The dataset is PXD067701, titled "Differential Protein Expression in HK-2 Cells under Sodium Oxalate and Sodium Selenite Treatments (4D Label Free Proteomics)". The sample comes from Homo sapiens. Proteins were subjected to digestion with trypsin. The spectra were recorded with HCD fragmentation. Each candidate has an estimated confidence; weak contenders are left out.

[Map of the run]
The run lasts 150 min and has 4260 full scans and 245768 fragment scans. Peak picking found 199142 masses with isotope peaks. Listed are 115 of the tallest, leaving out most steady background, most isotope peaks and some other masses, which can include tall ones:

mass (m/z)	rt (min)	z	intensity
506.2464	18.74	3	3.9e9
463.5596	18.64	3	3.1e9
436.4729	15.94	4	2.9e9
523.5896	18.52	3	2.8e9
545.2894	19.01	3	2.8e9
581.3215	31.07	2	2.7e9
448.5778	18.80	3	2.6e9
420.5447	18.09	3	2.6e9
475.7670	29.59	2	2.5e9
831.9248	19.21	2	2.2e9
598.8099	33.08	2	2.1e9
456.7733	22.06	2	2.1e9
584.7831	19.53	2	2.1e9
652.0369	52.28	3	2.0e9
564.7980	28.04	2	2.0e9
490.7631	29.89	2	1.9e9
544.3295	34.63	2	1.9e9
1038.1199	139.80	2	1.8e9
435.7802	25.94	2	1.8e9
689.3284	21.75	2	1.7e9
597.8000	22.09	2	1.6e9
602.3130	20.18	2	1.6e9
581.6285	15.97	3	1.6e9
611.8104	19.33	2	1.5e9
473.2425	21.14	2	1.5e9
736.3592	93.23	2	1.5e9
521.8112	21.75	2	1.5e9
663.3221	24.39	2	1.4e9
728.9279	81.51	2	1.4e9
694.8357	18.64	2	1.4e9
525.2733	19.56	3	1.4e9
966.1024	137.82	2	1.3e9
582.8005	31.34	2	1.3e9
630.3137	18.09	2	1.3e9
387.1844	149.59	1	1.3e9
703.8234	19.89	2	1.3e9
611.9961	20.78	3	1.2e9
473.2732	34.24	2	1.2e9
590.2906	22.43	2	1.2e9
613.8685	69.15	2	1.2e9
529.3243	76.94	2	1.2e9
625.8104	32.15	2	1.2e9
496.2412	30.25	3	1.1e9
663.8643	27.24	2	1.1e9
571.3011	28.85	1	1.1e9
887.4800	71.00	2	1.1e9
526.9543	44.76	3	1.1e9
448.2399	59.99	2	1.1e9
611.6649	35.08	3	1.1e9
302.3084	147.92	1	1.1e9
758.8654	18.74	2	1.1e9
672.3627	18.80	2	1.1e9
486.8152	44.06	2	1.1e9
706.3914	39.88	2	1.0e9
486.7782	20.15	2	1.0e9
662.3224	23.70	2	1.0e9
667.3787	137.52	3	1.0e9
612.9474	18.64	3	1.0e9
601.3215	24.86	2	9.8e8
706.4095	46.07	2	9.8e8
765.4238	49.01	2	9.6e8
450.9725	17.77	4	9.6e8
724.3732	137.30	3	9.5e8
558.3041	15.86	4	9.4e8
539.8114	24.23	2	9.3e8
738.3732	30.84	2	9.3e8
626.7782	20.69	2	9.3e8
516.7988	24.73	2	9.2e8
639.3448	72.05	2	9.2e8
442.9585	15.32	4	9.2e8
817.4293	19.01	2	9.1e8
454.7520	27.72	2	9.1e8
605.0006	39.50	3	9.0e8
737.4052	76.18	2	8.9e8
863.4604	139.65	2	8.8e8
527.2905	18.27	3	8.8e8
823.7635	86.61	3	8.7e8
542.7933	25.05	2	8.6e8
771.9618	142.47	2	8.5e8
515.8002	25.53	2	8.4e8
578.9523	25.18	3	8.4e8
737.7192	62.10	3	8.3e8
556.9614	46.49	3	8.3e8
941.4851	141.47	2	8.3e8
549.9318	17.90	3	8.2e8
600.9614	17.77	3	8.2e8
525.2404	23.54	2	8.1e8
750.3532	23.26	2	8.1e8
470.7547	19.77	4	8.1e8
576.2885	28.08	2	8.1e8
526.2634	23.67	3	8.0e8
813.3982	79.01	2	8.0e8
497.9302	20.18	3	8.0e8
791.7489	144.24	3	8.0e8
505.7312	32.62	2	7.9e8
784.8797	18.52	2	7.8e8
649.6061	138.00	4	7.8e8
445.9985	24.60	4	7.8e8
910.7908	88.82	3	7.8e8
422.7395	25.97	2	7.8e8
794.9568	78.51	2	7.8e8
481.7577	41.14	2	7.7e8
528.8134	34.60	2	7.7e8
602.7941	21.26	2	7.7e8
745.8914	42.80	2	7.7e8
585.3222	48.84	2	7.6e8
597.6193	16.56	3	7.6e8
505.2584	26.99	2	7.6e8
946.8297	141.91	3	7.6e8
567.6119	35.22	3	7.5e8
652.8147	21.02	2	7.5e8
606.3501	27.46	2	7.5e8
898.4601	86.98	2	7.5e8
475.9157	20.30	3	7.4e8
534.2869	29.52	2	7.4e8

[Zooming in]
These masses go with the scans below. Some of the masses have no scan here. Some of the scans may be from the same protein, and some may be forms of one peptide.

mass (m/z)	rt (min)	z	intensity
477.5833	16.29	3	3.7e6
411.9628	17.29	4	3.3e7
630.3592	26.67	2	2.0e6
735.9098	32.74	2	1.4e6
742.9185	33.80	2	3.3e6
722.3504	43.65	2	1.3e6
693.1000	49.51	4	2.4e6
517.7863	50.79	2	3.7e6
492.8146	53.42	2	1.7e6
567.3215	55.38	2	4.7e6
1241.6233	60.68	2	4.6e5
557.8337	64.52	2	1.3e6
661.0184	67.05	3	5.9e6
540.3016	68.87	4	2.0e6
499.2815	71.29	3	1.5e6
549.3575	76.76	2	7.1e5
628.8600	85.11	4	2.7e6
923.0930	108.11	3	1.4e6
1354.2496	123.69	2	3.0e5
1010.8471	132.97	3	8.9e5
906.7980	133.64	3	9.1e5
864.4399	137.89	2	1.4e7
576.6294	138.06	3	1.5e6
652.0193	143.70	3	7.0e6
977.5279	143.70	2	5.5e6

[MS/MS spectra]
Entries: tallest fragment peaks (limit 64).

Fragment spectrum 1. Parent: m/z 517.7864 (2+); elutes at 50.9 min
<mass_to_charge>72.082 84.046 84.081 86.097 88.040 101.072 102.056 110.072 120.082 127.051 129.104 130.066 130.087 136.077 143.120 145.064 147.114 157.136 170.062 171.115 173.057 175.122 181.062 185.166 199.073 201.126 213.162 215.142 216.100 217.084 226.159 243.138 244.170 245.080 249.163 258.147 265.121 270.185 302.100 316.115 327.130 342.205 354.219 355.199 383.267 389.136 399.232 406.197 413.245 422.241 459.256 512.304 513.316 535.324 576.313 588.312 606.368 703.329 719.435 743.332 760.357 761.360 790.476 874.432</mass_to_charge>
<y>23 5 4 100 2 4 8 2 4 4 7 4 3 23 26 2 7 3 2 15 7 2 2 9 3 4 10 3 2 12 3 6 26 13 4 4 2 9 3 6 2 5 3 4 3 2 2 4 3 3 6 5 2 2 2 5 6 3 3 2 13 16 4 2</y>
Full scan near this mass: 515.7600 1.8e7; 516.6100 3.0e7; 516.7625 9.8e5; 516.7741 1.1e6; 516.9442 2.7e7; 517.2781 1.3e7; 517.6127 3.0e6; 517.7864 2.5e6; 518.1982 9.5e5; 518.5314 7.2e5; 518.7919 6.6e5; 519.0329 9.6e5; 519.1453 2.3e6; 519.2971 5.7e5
Explained peaks: 147.114 y1 +K, 422.241 y3 +FQ, 535.324 y4 +L, 606.368 y5 +A, 719.435 y6 +I, 790.476 y7 +A, 245.080 b2 +DE, 316.115 b3 +A, 129.104 y1-H2O, 130.087 y1-NH3, 258.147 y2-NH3, 88.040 a1, 217.084 a2, 84.046 immonium E-H2O, 84.081 immonium K-NH3, 86.097 immonium L/I, 101.072 immonium Q, 102.056 immonium E, 120.082 immonium F
Possible peptides:
#1 DEAIALFQK [fairly high]

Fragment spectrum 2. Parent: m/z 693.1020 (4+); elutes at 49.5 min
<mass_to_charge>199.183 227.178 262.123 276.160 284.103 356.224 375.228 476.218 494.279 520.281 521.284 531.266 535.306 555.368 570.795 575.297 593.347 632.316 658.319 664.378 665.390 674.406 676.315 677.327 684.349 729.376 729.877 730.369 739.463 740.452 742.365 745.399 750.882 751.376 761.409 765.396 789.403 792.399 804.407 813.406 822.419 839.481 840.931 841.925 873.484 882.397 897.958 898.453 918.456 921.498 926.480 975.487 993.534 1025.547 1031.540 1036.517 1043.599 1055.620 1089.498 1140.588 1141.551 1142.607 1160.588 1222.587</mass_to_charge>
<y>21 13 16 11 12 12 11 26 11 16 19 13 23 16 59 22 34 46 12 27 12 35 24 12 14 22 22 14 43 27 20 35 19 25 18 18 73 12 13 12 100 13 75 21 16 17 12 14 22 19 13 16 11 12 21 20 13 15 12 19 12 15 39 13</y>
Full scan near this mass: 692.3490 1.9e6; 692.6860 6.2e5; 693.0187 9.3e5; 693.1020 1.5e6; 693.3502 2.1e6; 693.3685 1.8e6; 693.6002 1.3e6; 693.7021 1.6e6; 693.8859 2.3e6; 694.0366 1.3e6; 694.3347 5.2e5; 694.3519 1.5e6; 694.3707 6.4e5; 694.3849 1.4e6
Explained peaks: 276.160 y2 +EK, 375.228 y3 +V, 1043.599 y10, 792.399 y15++, 840.931 y16++ +P, 897.958 y17++ +N, 676.315 b6, 789.403 b7 +L, 975.487 b8 +W, 1089.498 b9 +N, 761.409 a7, 898.453 y17++ iso1
Possible peptides:
#1 MRGETTLWNPGC[Carbamidomethyl]DHAGIATQVVVEK [fairly high]

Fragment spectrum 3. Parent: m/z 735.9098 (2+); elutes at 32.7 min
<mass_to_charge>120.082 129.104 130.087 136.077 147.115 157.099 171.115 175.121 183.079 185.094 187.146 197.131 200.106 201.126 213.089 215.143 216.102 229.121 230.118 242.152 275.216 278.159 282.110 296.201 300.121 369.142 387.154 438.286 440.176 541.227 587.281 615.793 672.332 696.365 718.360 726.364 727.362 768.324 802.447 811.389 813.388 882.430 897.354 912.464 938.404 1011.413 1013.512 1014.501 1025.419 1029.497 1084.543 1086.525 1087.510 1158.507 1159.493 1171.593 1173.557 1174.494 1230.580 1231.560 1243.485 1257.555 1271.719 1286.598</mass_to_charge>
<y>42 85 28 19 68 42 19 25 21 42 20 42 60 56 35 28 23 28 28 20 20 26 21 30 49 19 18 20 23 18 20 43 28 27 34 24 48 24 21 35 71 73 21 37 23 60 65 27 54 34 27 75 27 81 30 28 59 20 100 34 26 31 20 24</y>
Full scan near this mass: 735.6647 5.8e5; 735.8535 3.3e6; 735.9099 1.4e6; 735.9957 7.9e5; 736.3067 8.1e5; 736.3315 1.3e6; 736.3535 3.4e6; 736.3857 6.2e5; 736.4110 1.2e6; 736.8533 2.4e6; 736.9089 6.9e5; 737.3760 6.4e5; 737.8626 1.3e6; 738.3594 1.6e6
Explained peaks: 175.121 y1 +R, 802.447 y7, 912.464 b7, 1086.525 b9 +SS
Possible peptides:
#1 RQPTWSRSSLPR [very low]
#2 AQLNELQAQLSQK [very low]
The evidence is split between these peptides.

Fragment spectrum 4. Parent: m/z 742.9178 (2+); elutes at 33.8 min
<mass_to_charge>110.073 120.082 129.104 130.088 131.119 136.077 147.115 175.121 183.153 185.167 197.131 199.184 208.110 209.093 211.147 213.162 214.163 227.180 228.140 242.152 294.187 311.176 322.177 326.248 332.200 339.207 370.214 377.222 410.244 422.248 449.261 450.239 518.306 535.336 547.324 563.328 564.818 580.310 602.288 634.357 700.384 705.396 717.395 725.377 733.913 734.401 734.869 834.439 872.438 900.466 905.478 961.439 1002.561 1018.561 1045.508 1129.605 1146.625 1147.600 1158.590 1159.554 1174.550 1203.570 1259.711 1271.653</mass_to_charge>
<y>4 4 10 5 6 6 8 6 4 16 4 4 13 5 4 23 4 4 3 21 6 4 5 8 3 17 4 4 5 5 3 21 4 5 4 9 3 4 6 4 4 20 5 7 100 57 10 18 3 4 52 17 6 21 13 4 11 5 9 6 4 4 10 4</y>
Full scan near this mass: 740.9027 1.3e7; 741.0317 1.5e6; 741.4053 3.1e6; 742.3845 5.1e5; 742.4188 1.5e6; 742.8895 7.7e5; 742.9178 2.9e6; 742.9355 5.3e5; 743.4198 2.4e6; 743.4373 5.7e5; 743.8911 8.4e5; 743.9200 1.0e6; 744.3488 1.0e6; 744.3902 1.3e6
Explained peaks: 175.121 y1 +R, 377.222 y3 +TT, 547.324 y5 +GI, 705.396 y7 +GT, 834.439 y8 +E, 905.478 y9 +A, 1018.561 y10 +I, 1146.625 y11 +Q, 1259.711 y12 +I, 339.207 b3 +QPI, 1129.605 y11-NH3, 564.818 y11-H2O++, 208.110 b2-H2O, 209.093 b2-NH3, 322.177 b3-NH3, 449.261 b4-H2O, 450.239 b4-NH3, 563.328 b5-NH3, 634.357 b6-NH3, 733.913 precursor-H2O++, 734.401 precursor-NH3++, 183.153 int. PI-CO, 211.147 int. PI, 242.152 int. IQ
Possible peptides:
#1 QPIQIAEGTGITTR [high]

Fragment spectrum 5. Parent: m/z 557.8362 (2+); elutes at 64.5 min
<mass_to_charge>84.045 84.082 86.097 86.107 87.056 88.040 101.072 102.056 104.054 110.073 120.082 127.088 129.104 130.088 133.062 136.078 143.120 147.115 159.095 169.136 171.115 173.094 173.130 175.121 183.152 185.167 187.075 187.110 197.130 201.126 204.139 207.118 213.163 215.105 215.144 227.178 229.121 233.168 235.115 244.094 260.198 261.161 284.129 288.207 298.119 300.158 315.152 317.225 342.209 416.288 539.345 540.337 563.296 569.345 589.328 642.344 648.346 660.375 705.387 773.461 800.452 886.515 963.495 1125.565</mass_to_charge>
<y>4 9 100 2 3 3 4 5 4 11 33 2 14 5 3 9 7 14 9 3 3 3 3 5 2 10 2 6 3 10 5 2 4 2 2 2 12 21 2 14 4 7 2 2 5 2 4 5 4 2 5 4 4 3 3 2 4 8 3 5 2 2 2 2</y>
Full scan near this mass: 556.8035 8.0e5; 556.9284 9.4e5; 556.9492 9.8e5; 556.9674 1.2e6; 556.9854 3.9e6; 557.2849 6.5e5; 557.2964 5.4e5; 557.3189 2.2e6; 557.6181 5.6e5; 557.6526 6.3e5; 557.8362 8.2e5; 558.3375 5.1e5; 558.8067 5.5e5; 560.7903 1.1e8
Explained peaks: 147.115 y1 +K, 204.139 y2 +G, 660.375 y8, 773.461 y9 +L, 229.121 b2 +DL, 342.209 b3 +L, 129.104 y1-H2O, 130.088 y1-NH3, 187.110 y2-NH3, 88.040 a1, 201.126 a2, 84.082 immonium K-NH3, 86.097 immonium L/I
Possible peptides:
#1 DLLLAAAAATGK [medium]
#2 DILLISQNAK [very low]
The evidence is split between these peptides.

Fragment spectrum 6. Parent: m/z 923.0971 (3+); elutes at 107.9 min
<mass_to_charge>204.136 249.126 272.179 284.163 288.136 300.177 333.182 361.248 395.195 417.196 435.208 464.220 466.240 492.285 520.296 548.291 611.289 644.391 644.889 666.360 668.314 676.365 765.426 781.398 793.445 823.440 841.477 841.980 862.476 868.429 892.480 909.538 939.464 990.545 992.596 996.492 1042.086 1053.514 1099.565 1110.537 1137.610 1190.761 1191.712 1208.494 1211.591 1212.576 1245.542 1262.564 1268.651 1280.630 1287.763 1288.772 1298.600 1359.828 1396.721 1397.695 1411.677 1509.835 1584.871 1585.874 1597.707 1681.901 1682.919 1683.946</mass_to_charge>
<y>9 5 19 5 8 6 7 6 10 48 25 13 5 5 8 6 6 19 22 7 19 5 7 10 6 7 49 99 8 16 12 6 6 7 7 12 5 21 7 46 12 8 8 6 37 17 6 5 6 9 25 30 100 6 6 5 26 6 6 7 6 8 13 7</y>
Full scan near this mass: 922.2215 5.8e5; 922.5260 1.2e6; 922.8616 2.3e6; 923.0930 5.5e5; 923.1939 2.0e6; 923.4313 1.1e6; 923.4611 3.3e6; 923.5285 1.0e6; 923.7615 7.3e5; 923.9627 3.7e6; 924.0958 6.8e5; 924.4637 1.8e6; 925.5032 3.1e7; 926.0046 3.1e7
Explained peaks: 361.248 y3 +TLK, 492.285 y4 +M, 862.476 y7 +EQL, 990.545 y8 +Q, 1137.610 y9 +F, 1268.651 y10 +M, 1396.721 y12 +GA, 1208.494 b10
Possible peptides:
#1 YEDSQQEEAQYGAMFQEQLMTLK [fairly high]

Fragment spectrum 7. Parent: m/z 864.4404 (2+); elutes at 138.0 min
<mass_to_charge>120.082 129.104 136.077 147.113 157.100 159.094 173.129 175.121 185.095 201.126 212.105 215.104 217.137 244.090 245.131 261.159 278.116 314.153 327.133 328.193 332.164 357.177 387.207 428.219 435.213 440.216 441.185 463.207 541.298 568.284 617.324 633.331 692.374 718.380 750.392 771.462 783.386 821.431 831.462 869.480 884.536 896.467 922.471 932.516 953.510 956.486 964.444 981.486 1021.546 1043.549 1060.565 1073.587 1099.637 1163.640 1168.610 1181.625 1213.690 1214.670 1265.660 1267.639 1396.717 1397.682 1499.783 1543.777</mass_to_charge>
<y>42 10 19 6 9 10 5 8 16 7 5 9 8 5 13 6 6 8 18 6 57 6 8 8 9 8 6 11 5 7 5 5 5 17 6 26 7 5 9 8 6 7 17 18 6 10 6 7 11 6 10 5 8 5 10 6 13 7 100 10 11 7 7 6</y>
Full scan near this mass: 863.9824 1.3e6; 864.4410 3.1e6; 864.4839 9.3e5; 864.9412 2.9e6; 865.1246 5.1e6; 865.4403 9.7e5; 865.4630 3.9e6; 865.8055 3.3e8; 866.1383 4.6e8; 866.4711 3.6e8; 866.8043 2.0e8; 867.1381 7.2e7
Explained peaks: 175.121 y1 +R, 692.374 y5, 821.431 y6 +E, 922.471 y7 +T, 1021.546 y8 +V, 1168.610 y9 +F, 1265.660 y10 +P, 633.331 y10++, 1396.717 y11 +M, 1543.777 y12 +F, 185.095 b2 +SP, 332.164 b3 +F, 463.207 b4 +M, 314.153 b3-H2O, 157.100 a2, 435.213 a4, 173.129 int. VT-CO, 201.126 int. VT, 217.137 int. PF-CO, 245.131 int. PF, 120.082 immonium F
Possible peptides:
#1 SPFMPFVTEELFQR [high]

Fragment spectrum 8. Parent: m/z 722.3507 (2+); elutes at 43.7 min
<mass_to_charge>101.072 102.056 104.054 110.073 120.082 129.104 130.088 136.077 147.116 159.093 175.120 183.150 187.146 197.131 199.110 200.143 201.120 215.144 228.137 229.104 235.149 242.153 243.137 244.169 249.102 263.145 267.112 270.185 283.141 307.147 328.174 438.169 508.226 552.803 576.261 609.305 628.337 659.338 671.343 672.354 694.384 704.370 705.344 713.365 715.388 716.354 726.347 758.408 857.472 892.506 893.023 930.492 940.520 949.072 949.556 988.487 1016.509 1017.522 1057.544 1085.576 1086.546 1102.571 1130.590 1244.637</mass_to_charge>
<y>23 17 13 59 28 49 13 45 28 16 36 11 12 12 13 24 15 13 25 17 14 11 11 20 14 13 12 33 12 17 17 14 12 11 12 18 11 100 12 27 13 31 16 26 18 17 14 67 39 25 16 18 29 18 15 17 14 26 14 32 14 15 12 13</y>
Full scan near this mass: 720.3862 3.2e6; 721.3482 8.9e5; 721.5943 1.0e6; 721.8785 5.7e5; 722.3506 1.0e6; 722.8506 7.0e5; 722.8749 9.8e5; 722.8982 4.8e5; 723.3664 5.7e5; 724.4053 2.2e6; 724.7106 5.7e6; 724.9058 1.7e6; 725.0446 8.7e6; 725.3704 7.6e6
Explained peaks: 175.120 y1 +R, 659.338 y5, 758.408 y6 +V, 857.472 y7 +V, 1085.576 y9 +PM, 438.169 b4-H2O, 102.056 a1, 328.174 int. PMV, 104.054 immonium M
Possible peptides:
#1 EDNPMVVPLC[Carbamidomethyl]NR [high]

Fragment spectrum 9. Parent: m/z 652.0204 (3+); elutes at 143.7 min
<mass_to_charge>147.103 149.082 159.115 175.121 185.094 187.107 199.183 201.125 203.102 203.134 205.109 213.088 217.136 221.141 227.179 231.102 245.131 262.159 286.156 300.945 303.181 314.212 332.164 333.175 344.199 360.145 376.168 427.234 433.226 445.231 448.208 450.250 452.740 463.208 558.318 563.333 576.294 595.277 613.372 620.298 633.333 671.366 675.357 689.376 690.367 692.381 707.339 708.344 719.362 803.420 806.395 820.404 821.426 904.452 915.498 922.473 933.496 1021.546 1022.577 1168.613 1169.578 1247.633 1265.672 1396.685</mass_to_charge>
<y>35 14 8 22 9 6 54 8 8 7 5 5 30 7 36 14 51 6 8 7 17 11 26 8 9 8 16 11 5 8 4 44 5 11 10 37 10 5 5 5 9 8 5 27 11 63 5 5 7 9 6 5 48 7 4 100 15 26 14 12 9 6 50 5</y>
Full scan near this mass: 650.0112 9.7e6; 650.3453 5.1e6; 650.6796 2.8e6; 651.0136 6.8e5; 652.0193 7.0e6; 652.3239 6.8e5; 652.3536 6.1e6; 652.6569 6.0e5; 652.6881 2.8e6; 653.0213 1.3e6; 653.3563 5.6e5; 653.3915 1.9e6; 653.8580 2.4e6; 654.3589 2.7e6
Compared with scan 7, this peptide measures about 226.17 Da heavier. Recurring here: that scan's y1, y5, y6, y7, y8, y9, y10 and y10++. Shifted by that mass: scan 7's b4 to 689.376 (b6 here).
Explained peaks: 175.121 y1 +R, 303.181 y2 +Q, 450.250 y3 +F, 563.333 y4 +L, 692.381 y5 +E, 821.426 y6 +E, 922.473 y7 +T, 1021.546 y8 +V, 1168.613 y9 +F, 1265.672 y10 +P, 633.333 y10++, 1396.685 y11 +M, 227.179 b2 +LL, 314.212 b3 +S, 689.376 b6 +PFM, 933.496 b8 +PF, 286.156 y2-NH3, 433.226 y3-NH3, 675.357 y5-NH3, 803.420 y6-H2O, 904.452 y7-H2O, 452.740 y7-H2O++, 576.294 y9-NH3++, 1247.633 y10-H2O, 671.366 b6-H2O, 915.498 b8-H2O, 199.183 a2, 185.094 int. SP, 201.125 int. LS, 213.088 int. TE-H2O, 217.136 int. PF-CO, 231.102 int. TE, 245.131 int. PF, 332.164 int. SPF, 344.199 int. PFV, 360.145 int. TEE, 463.208 int. SPFM, 620.298 int. PFMPF, 719.362 int. PFMPFV
Possible peptides:
#1 LLSPFMPFVTEELFQR [high]

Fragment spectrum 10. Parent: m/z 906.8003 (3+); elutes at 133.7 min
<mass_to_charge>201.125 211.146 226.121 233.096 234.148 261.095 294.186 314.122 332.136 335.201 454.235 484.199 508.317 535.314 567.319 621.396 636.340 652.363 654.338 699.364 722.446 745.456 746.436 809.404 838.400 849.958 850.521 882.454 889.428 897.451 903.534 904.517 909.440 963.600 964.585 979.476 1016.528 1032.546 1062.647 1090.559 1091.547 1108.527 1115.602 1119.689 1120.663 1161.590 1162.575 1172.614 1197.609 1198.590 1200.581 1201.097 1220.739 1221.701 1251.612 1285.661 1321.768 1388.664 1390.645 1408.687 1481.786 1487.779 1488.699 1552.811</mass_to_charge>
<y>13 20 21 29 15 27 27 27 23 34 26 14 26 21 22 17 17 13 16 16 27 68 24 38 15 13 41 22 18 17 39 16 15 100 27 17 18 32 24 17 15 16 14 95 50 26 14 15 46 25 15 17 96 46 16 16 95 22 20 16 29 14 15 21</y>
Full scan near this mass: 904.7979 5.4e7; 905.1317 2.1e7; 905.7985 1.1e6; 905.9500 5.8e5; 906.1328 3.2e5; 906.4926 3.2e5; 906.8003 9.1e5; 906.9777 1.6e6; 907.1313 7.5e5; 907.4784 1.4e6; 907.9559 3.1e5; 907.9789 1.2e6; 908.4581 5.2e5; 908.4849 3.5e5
Explained peaks: 234.148 y2 +SK, 335.201 y3 +T, 535.314 y5 +SI, 745.456 y7 +PL, 903.534 y9 +GT, 1032.546 y10 +E, 1161.590 y11 +E, 1408.687 y13 +SC[Carbamidomethyl], 226.121 b2 +PQ, 454.235 b4 +LD, 567.319 b5 +L, 654.338 b6 +S, 882.454 b8 +ID, 1197.609 b11 +SLD, 1390.645 y13-H2O, 636.340 b6-H2O
Possible peptides:
#1 PQLDLSIDSLDLSC[Carbamidomethyl]EEGTPLSITSK [high]

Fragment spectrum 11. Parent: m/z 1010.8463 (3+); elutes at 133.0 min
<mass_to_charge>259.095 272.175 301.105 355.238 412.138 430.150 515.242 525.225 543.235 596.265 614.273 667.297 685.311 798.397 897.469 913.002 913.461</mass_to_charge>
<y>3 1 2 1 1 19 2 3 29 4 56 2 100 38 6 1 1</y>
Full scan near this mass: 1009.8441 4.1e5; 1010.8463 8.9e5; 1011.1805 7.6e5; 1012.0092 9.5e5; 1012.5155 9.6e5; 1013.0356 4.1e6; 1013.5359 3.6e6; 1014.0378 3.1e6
Explained peaks: none made
Possible peptides: none found

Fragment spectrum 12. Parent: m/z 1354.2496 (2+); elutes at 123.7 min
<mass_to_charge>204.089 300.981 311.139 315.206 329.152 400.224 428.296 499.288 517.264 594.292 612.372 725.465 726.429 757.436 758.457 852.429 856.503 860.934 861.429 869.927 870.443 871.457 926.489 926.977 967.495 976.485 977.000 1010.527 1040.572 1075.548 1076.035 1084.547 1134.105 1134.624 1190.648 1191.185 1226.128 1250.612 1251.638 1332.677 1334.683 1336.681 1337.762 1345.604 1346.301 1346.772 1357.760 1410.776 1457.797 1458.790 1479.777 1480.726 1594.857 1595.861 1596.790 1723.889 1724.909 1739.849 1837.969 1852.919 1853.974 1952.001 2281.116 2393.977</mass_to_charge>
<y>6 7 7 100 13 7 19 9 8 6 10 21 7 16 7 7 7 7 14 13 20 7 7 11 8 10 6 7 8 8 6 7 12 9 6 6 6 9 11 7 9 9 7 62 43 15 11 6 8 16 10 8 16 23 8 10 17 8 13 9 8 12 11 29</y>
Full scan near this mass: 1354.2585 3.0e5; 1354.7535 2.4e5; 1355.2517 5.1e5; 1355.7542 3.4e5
Explained peaks: 315.206 y3 +PAK, 757.436 y7, 856.503 y8 +V, 1457.797 y14, 1594.857 y15 +H, 1723.889 y16 +E, 871.457 b8, 1250.612 b11 +LEH, 869.927 b16++, 926.489 b17++ +L, 311.139 b3-H2O, 967.495 b9-NH3, 1334.683 b12-NH3, 860.934 b16-H2O++, 861.429 b16-NH3++, 1010.527 b19-H2O++, 1075.548 b20-NH3++, 1595.861 y15 iso1
Possible peptides:
#1 EQALSTLQLEHTSTQALVSELLPAK [fairly high]

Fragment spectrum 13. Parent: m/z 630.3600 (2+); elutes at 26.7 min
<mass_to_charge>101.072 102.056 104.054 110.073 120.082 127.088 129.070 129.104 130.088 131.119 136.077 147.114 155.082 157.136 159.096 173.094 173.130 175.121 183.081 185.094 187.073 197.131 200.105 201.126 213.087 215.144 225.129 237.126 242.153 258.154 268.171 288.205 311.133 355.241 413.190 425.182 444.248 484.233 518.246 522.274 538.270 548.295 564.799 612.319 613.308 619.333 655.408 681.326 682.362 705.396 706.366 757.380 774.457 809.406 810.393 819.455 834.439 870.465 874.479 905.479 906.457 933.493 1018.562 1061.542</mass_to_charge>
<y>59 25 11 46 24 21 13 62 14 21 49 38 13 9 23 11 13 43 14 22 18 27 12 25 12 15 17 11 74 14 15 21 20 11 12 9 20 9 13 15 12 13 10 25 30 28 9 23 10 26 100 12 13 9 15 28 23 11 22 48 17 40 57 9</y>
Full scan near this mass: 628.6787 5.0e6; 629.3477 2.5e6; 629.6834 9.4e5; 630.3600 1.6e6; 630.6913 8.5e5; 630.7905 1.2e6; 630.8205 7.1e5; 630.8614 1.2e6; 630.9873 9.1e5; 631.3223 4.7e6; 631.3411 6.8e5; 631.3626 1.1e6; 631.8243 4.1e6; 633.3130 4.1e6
Compared with scan 4, the neutral mass is about 225.12 Da lighter. Recurring here: scan 4's y1, y7, y8, y9 and y10.
Explained peaks: 175.121 y1 +R, 705.396 y7, 834.439 y8 +E, 905.479 y9 +A, 1018.562 y10 +I, 242.153 b2 +IQ, 355.241 b3 +I, 101.072 immonium Q, 102.056 immonium E
Possible peptides:
#1 IQIAEGTGITTR [fairly high]

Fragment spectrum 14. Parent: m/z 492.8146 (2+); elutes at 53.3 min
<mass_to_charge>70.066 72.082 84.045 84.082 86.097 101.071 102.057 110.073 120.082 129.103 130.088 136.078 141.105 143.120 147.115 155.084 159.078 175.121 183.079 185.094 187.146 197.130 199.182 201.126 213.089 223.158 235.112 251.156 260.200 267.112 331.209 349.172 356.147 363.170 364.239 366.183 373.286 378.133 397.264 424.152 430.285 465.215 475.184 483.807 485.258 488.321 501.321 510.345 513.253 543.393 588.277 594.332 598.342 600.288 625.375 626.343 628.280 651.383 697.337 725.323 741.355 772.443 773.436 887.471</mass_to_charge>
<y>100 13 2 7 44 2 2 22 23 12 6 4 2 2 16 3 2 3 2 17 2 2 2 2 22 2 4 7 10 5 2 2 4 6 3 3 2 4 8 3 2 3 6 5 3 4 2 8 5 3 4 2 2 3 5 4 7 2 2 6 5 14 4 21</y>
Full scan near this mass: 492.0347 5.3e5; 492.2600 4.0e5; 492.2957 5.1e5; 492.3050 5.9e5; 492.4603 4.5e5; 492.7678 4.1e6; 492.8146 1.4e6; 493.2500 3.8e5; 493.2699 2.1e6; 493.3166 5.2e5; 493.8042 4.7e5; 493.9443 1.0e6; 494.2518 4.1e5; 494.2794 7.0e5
Explained peaks: 147.115 y1 +K, 260.200 y2 +L, 373.286 y3 +I, 543.393 y5 +AV, 129.103 y1-H2O, 130.088 y1-NH3, 183.079 b2-NH3, 594.332 b6-H2O, 101.071 a1, 483.807 precursor-H2O++, 72.082 immonium V, 84.045 immonium E-H2O, 84.082 immonium K-NH3, 86.097 immonium L/I, 102.057 immonium E
Possible peptides:
#1 QAELAVILK [very low]

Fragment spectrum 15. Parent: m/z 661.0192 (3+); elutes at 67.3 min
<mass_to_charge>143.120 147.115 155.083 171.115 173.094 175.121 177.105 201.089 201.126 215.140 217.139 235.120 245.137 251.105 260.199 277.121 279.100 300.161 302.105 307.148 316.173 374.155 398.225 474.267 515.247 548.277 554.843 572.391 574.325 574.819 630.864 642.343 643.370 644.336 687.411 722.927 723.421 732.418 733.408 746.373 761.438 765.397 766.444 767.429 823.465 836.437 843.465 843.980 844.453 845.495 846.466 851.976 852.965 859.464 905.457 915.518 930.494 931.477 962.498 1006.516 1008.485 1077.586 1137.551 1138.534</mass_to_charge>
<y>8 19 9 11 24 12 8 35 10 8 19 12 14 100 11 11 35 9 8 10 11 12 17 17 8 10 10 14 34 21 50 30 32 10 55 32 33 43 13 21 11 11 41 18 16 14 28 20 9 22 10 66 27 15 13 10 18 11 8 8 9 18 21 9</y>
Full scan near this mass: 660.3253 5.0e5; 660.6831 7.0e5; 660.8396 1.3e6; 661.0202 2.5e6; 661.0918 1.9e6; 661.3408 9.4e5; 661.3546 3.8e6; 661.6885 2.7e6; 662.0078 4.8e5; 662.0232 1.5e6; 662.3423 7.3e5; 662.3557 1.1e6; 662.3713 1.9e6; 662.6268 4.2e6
Explained peaks: 175.121 y1 +R, 474.267 y4 +PTT, 574.325 y10++, 630.864 y11++ +L, 687.411 y12++ +L, 722.927 y13++ +A, 766.444 y14++ +S, 823.465 y15++ +N, 851.976 y16++ +G, 279.100 b2 +DY, 930.494 y8-NH3, 843.465 y16-NH3++, 251.105 a2, 300.161 int. PTT
Possible peptides:
#1 DYGNSALLSLPGYRPTTR [high]

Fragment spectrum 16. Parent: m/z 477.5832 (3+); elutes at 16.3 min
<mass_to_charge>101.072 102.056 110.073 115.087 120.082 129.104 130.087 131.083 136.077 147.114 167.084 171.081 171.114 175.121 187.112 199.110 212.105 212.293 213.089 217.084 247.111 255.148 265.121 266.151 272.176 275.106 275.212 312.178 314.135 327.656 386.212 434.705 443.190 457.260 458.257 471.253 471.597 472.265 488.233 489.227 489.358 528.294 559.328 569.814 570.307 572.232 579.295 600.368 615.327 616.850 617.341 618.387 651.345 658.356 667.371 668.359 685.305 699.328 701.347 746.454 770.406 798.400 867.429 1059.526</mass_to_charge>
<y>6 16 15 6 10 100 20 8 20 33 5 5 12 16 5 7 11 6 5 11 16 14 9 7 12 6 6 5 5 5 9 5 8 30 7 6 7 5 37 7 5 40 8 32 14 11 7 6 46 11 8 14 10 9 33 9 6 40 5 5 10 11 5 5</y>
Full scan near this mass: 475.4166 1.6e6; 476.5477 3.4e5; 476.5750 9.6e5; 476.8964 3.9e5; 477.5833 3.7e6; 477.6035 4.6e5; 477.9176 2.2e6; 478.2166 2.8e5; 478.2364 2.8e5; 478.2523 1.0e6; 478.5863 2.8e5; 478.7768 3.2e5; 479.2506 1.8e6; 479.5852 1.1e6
Explained peaks: 175.121 y1 +R, 272.176 y2 +P, 457.260 y4 +AN, 528.294 y5 +A, 615.327 y6 +S, 569.814 y11++, 651.345 y12++ +Y, 255.148 y2-NH3, 275.106 b2-H2O, 488.233 b4-H2O, 699.328 b6-H2O, 798.400 b7-H2O, 102.056 a1, 265.121 a2, 136.077 immonium Y
Possible peptides:
#1 EYGRPNVSAANPR [high]

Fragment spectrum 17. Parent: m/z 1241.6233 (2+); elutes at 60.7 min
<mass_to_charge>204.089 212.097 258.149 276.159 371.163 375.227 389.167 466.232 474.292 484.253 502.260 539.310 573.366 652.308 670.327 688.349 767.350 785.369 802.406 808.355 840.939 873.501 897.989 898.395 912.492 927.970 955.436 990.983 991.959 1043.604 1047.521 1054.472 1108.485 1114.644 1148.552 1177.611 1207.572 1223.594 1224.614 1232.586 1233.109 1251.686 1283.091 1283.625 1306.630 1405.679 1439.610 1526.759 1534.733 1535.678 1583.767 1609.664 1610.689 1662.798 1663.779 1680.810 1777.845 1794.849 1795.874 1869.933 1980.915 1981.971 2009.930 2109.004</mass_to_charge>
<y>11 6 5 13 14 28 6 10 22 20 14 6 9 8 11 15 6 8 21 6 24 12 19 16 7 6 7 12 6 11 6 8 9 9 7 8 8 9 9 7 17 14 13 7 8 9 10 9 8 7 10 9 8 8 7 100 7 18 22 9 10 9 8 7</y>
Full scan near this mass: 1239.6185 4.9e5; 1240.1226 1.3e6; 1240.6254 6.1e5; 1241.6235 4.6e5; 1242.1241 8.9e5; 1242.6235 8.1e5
Compared with scan 2, this peptide measures about 287.15 Da lighter. Recurring here: that scan's y2, y3, y10 and y16++. Shifted by that mass: that scan's b6 to 389.167 (b4 here), b7 to 502.260 (b5 here).
Explained peaks: 276.159 y2 +EK, 375.227 y3 +V, 474.292 y4 +V, 573.366 y5 +V, 873.501 y8 +ATQ, 1043.604 y10 +GI, 1114.644 y11 +A, 1251.686 y12 +H, 1526.759 y14 +C[Carbamidomethyl]D, 1583.767 y15 +G, 1680.810 y16 +P, 840.939 y16++, 1794.849 y17 +N, 990.983 y18++ +W, 1047.521 y19++ +L, 1148.552 y21++ +TT, 389.167 b4, 502.260 b5 +L, 1439.610 b13, 955.436 b18++, 258.149 y2-H2O, 1662.798 y16-H2O, 1663.779 y16-NH3, 1777.845 y17-NH3, 371.163 b4-H2O, 670.327 b6-H2O, 1232.586 precursor-H2O++, 1233.109 precursor-NH3++
Possible peptides:
#1 GETTLWNPGC[Carbamidomethyl]DHAGIATQVVVEK [high]

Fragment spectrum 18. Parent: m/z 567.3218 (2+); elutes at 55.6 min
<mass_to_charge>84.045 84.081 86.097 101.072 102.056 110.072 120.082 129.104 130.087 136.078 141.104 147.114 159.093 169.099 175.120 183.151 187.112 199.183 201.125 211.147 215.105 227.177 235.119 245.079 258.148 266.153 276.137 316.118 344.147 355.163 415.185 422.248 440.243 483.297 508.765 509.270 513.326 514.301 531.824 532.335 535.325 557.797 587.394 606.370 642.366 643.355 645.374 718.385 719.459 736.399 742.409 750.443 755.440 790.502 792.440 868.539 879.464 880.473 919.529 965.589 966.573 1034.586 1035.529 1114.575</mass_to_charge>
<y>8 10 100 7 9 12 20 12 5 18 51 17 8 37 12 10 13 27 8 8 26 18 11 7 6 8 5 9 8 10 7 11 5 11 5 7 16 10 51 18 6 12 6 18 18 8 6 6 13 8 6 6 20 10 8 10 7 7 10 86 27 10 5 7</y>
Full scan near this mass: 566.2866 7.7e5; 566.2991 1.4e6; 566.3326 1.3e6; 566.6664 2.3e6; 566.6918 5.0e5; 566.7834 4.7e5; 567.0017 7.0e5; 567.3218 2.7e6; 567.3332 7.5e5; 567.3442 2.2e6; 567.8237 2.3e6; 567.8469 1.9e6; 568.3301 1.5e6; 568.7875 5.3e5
Against scan 1, this peptide measures about 99.07 Da heavier. The peaks in common include scan 1's y1, y3, y4 and y5. Moved by the same mass: that scan's b2 to 344.147 (b3 here), b3 to 415.185 (b4 here).
Explained peaks: 147.114 y1 +K, 422.248 y3 +FQ, 535.325 y4 +L, 606.370 y5 +A, 719.459 y6 +I, 790.502 y7 +A, 919.529 y8 +E, 215.105 b2 +VD, 344.147 b3 +E, 415.185 b4 +A, 129.104 y1-H2O, 130.087 y1-NH3, 258.148 y2-NH3, 509.270 y9-NH3++, 187.112 a2, 316.118 int. DEA, 84.045 immonium E-H2O, 84.081 immonium K-NH3, 86.097 immonium L/I, 101.072 immonium Q, 102.056 immonium E, 120.082 immonium F
Possible peptides:
#1 VDEAIALFQK [high]

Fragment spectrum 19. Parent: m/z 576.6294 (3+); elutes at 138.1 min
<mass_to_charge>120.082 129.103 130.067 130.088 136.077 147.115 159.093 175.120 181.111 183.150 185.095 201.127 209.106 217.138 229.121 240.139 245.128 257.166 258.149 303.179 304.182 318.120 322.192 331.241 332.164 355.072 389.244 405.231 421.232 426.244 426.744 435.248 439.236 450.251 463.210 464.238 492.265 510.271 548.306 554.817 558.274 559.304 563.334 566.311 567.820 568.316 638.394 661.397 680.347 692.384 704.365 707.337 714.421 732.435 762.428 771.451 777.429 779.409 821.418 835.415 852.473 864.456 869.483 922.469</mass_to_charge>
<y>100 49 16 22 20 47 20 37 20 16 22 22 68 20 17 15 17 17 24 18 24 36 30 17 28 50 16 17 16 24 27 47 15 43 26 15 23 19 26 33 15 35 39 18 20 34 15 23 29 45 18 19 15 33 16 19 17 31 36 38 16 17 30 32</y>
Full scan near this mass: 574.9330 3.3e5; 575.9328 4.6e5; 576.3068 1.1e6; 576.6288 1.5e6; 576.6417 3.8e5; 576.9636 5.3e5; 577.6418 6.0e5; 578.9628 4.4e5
The same neutral mass as scan 7, in a different charge state and at about the same time. Shared peaks include scan 7's b2, b3, b4, y1, y5, y6 and y7.
Explained peaks: 175.120 y1 +R, 303.179 y2 +Q, 450.251 y3 +F, 563.334 y4 +L, 692.384 y5 +E, 821.418 y6 +E, 922.469 y7 +T, 185.095 b2 +SP, 332.164 b3 +F, 463.210 b4 +M, 707.337 b6 +PF, 120.082 immonium F
Possible peptides:
#1 SPFMPFVTEELFQR [high]

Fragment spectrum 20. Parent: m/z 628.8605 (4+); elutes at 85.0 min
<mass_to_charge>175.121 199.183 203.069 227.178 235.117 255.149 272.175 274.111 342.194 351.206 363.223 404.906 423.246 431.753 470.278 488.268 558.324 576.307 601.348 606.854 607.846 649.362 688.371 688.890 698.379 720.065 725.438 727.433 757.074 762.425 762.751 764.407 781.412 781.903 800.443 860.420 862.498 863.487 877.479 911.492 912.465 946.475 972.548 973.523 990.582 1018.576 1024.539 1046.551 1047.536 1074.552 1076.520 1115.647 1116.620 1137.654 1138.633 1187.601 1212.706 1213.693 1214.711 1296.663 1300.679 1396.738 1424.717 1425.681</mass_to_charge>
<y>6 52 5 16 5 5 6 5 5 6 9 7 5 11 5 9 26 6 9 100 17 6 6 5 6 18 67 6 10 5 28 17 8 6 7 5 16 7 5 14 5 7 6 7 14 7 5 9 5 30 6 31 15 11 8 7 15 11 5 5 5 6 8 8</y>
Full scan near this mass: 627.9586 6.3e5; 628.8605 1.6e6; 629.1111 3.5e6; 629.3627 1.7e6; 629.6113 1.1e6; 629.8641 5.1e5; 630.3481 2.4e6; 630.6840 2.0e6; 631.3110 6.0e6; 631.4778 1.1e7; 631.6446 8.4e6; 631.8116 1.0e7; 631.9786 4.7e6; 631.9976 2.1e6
Explained peaks: 175.121 y1 +R, 272.175 y2 +P, 725.438 y7, 363.223 y7++, 862.498 y8 +H, 431.753 y8++, 1115.647 y11 +PGV, 558.324 y11++, 1212.706 y12 +P, 606.854 y12++, 404.906 y12+++, 720.065 y20+++, 762.751 y21+++ +Q, 800.443 y22+++ +L, 227.178 b2 +LL, 990.582 b9, 1137.654 b10 +F, 255.149 y2-NH3, 423.246 y8-NH3++, 199.183 a2, 342.194 int. QGR, 351.206 int. PPGV, 488.268 int. PPGVH
Possible peptides:
#1 LLQGRPPLDFYPPGVHPSGLVPR [high]

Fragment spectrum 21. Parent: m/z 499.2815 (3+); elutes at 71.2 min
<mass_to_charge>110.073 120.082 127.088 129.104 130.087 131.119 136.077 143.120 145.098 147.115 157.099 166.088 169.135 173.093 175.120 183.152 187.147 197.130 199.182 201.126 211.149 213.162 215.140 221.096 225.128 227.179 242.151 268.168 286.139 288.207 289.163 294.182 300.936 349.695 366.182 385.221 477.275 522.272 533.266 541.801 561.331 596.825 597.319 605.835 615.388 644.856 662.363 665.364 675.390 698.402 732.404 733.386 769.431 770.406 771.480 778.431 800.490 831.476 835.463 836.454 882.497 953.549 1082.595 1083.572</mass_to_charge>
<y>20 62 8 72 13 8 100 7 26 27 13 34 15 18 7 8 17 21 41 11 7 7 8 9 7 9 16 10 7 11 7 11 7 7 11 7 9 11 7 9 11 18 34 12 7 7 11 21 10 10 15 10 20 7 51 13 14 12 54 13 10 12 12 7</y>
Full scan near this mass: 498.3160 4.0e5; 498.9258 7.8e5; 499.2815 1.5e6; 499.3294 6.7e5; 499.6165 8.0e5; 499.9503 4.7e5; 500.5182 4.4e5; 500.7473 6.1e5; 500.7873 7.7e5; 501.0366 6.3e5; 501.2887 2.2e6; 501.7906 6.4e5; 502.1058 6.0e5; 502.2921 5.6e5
Explained peaks: 147.115 y1 +K, 561.331 y5, 698.402 y6 +H, 349.695 y6++, 769.431 y7 +A, 385.221 y7++, 882.497 y8 +L, 953.549 y9 +A, 477.275 y9++, 1082.595 y10 +E, 541.801 y10++, 605.835 y11++ +Q, 662.363 y12++ +L, 173.093 b2 +AT, 129.104 y1-H2O, 130.087 y1-NH3, 596.825 y11-H2O++, 597.319 y11-NH3++, 268.168 b3-H2O, 145.098 a2, 110.073 immonium H
Possible peptides:
#1 ATLQEALAHALTEK [high]

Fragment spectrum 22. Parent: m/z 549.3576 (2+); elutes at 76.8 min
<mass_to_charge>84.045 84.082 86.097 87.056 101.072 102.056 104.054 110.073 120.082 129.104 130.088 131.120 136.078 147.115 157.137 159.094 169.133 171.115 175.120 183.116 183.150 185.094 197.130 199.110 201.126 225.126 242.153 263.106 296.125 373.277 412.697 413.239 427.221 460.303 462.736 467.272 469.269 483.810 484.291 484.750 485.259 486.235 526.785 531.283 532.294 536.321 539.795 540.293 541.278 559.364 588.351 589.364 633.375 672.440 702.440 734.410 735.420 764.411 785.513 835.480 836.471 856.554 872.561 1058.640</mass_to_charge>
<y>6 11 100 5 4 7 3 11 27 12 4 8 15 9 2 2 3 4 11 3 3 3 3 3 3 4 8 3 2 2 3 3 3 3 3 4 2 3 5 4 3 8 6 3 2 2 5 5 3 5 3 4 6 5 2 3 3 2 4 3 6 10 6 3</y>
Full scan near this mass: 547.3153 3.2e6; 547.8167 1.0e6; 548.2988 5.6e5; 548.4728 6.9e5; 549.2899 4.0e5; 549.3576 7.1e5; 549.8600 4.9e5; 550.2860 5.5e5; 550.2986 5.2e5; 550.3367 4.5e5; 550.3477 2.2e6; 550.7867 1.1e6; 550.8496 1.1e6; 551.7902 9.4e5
Explained peaks: 147.115 y1 +K, 373.277 y3 +IL, 785.513 y7, 856.554 y8 +A, 242.153 b2 +IQ, 129.104 y1-H2O, 130.088 y1-NH3, 483.810 y9-H2O++, 484.291 y9-NH3++, 225.126 b2-NH3, 413.239 int. ELAV, 84.045 immonium E-H2O, 84.082 immonium K-NH3, 86.097 immonium L/I, 101.072 immonium Q, 102.056 immonium E
Possible peptides:
#1 IQAELAVILK [fairly high]

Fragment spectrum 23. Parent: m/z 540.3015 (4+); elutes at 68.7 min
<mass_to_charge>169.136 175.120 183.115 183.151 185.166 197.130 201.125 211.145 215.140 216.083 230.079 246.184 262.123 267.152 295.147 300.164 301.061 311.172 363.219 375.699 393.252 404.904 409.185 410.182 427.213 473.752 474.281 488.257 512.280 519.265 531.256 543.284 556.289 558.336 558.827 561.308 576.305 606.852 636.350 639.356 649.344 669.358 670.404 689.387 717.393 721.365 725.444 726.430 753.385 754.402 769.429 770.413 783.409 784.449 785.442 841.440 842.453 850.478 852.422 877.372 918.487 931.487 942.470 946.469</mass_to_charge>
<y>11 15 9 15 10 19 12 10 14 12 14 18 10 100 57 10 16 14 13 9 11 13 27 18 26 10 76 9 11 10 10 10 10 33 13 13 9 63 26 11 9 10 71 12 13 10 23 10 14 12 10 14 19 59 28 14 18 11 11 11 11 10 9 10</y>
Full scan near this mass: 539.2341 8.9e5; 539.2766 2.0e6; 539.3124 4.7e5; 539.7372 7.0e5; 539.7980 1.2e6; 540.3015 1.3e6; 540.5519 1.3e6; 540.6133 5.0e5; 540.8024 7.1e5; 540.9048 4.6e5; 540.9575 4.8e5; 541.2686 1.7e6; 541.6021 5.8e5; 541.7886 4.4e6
Explained peaks: none made
Possible peptides: no confident match

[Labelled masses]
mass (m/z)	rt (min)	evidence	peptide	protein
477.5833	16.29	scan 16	EYGRPNVSAANPR	VARS1
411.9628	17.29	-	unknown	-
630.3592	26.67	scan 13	IQIAEGTGITTR	NUMA1
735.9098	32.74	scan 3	RQPTWSRSSLPR (only a guess)	-
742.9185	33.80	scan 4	QPIQIAEGTGITTR	NUMA1
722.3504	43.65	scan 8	EDNPMVVPLC[Carbamidomethyl]NR	VARS1
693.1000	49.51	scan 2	MRGETTLWNPGC[Carbamidomethyl]DHAGIATQVVVEK	VARS1
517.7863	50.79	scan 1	DEAIALFQK	VARS1
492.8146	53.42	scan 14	QAELAVILK (only a guess)	NUMA1, if the peptide is right
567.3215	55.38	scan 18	VDEAIALFQK	VARS1
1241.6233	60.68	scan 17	GETTLWNPGC[Carbamidomethyl]DHAGIATQVVVEK	VARS1
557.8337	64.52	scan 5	DLLLAAAAATGK (uncertain)	MED24, if the peptide is right
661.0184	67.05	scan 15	DYGNSALLSLPGYRPTTR	NUMA1
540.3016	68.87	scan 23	unknown	-
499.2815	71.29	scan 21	ATLQEALAHALTEK	NUMA1
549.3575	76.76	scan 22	IQAELAVILK	NUMA1
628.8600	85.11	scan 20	LLQGRPPLDFYPPGVHPSGLVPR	PRRC2A
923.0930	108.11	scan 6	YEDSQQEEAQYGAMFQEQLMTLK	NUMA1
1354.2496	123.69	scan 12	EQALSTLQLEHTSTQALVSELLPAK	NUMA1
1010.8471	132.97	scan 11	unknown	-
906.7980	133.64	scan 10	PQLDLSIDSLDLSC[Carbamidomethyl]EEGTPLSITSK	NUMA1
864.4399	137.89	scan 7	SPFMPFVTEELFQR	VARS1
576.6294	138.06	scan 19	SPFMPFVTEELFQR	VARS1
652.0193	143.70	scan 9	LLSPFMPFVTEELFQR	VARS1
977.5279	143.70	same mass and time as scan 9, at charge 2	LLSPFMPFVTEELFQR	VARS1

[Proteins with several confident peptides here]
- Scans 1, 2, 7, 8, 9, 16, 17, 18 and 19: 8 peptides of Valine--tRNA ligase (VARS1, P26640). These scans cover residues 322-334, 370-394, 654-665, 1059-1074 and 1253-1262 of its 1264 residues.
- Scans 4, 6, 10, 12, 13, 15, 21 and 22: 8 peptides of Nuclear mitotic apparatus protein 1 (NUMA1, Q14980). These scans cover residues 123-132, 817-839, 1046-1059, 1340-1364, 1716-1740, 1864-1881 and 1971-1984 of its 2115 residues. Scan 14 may belong here too.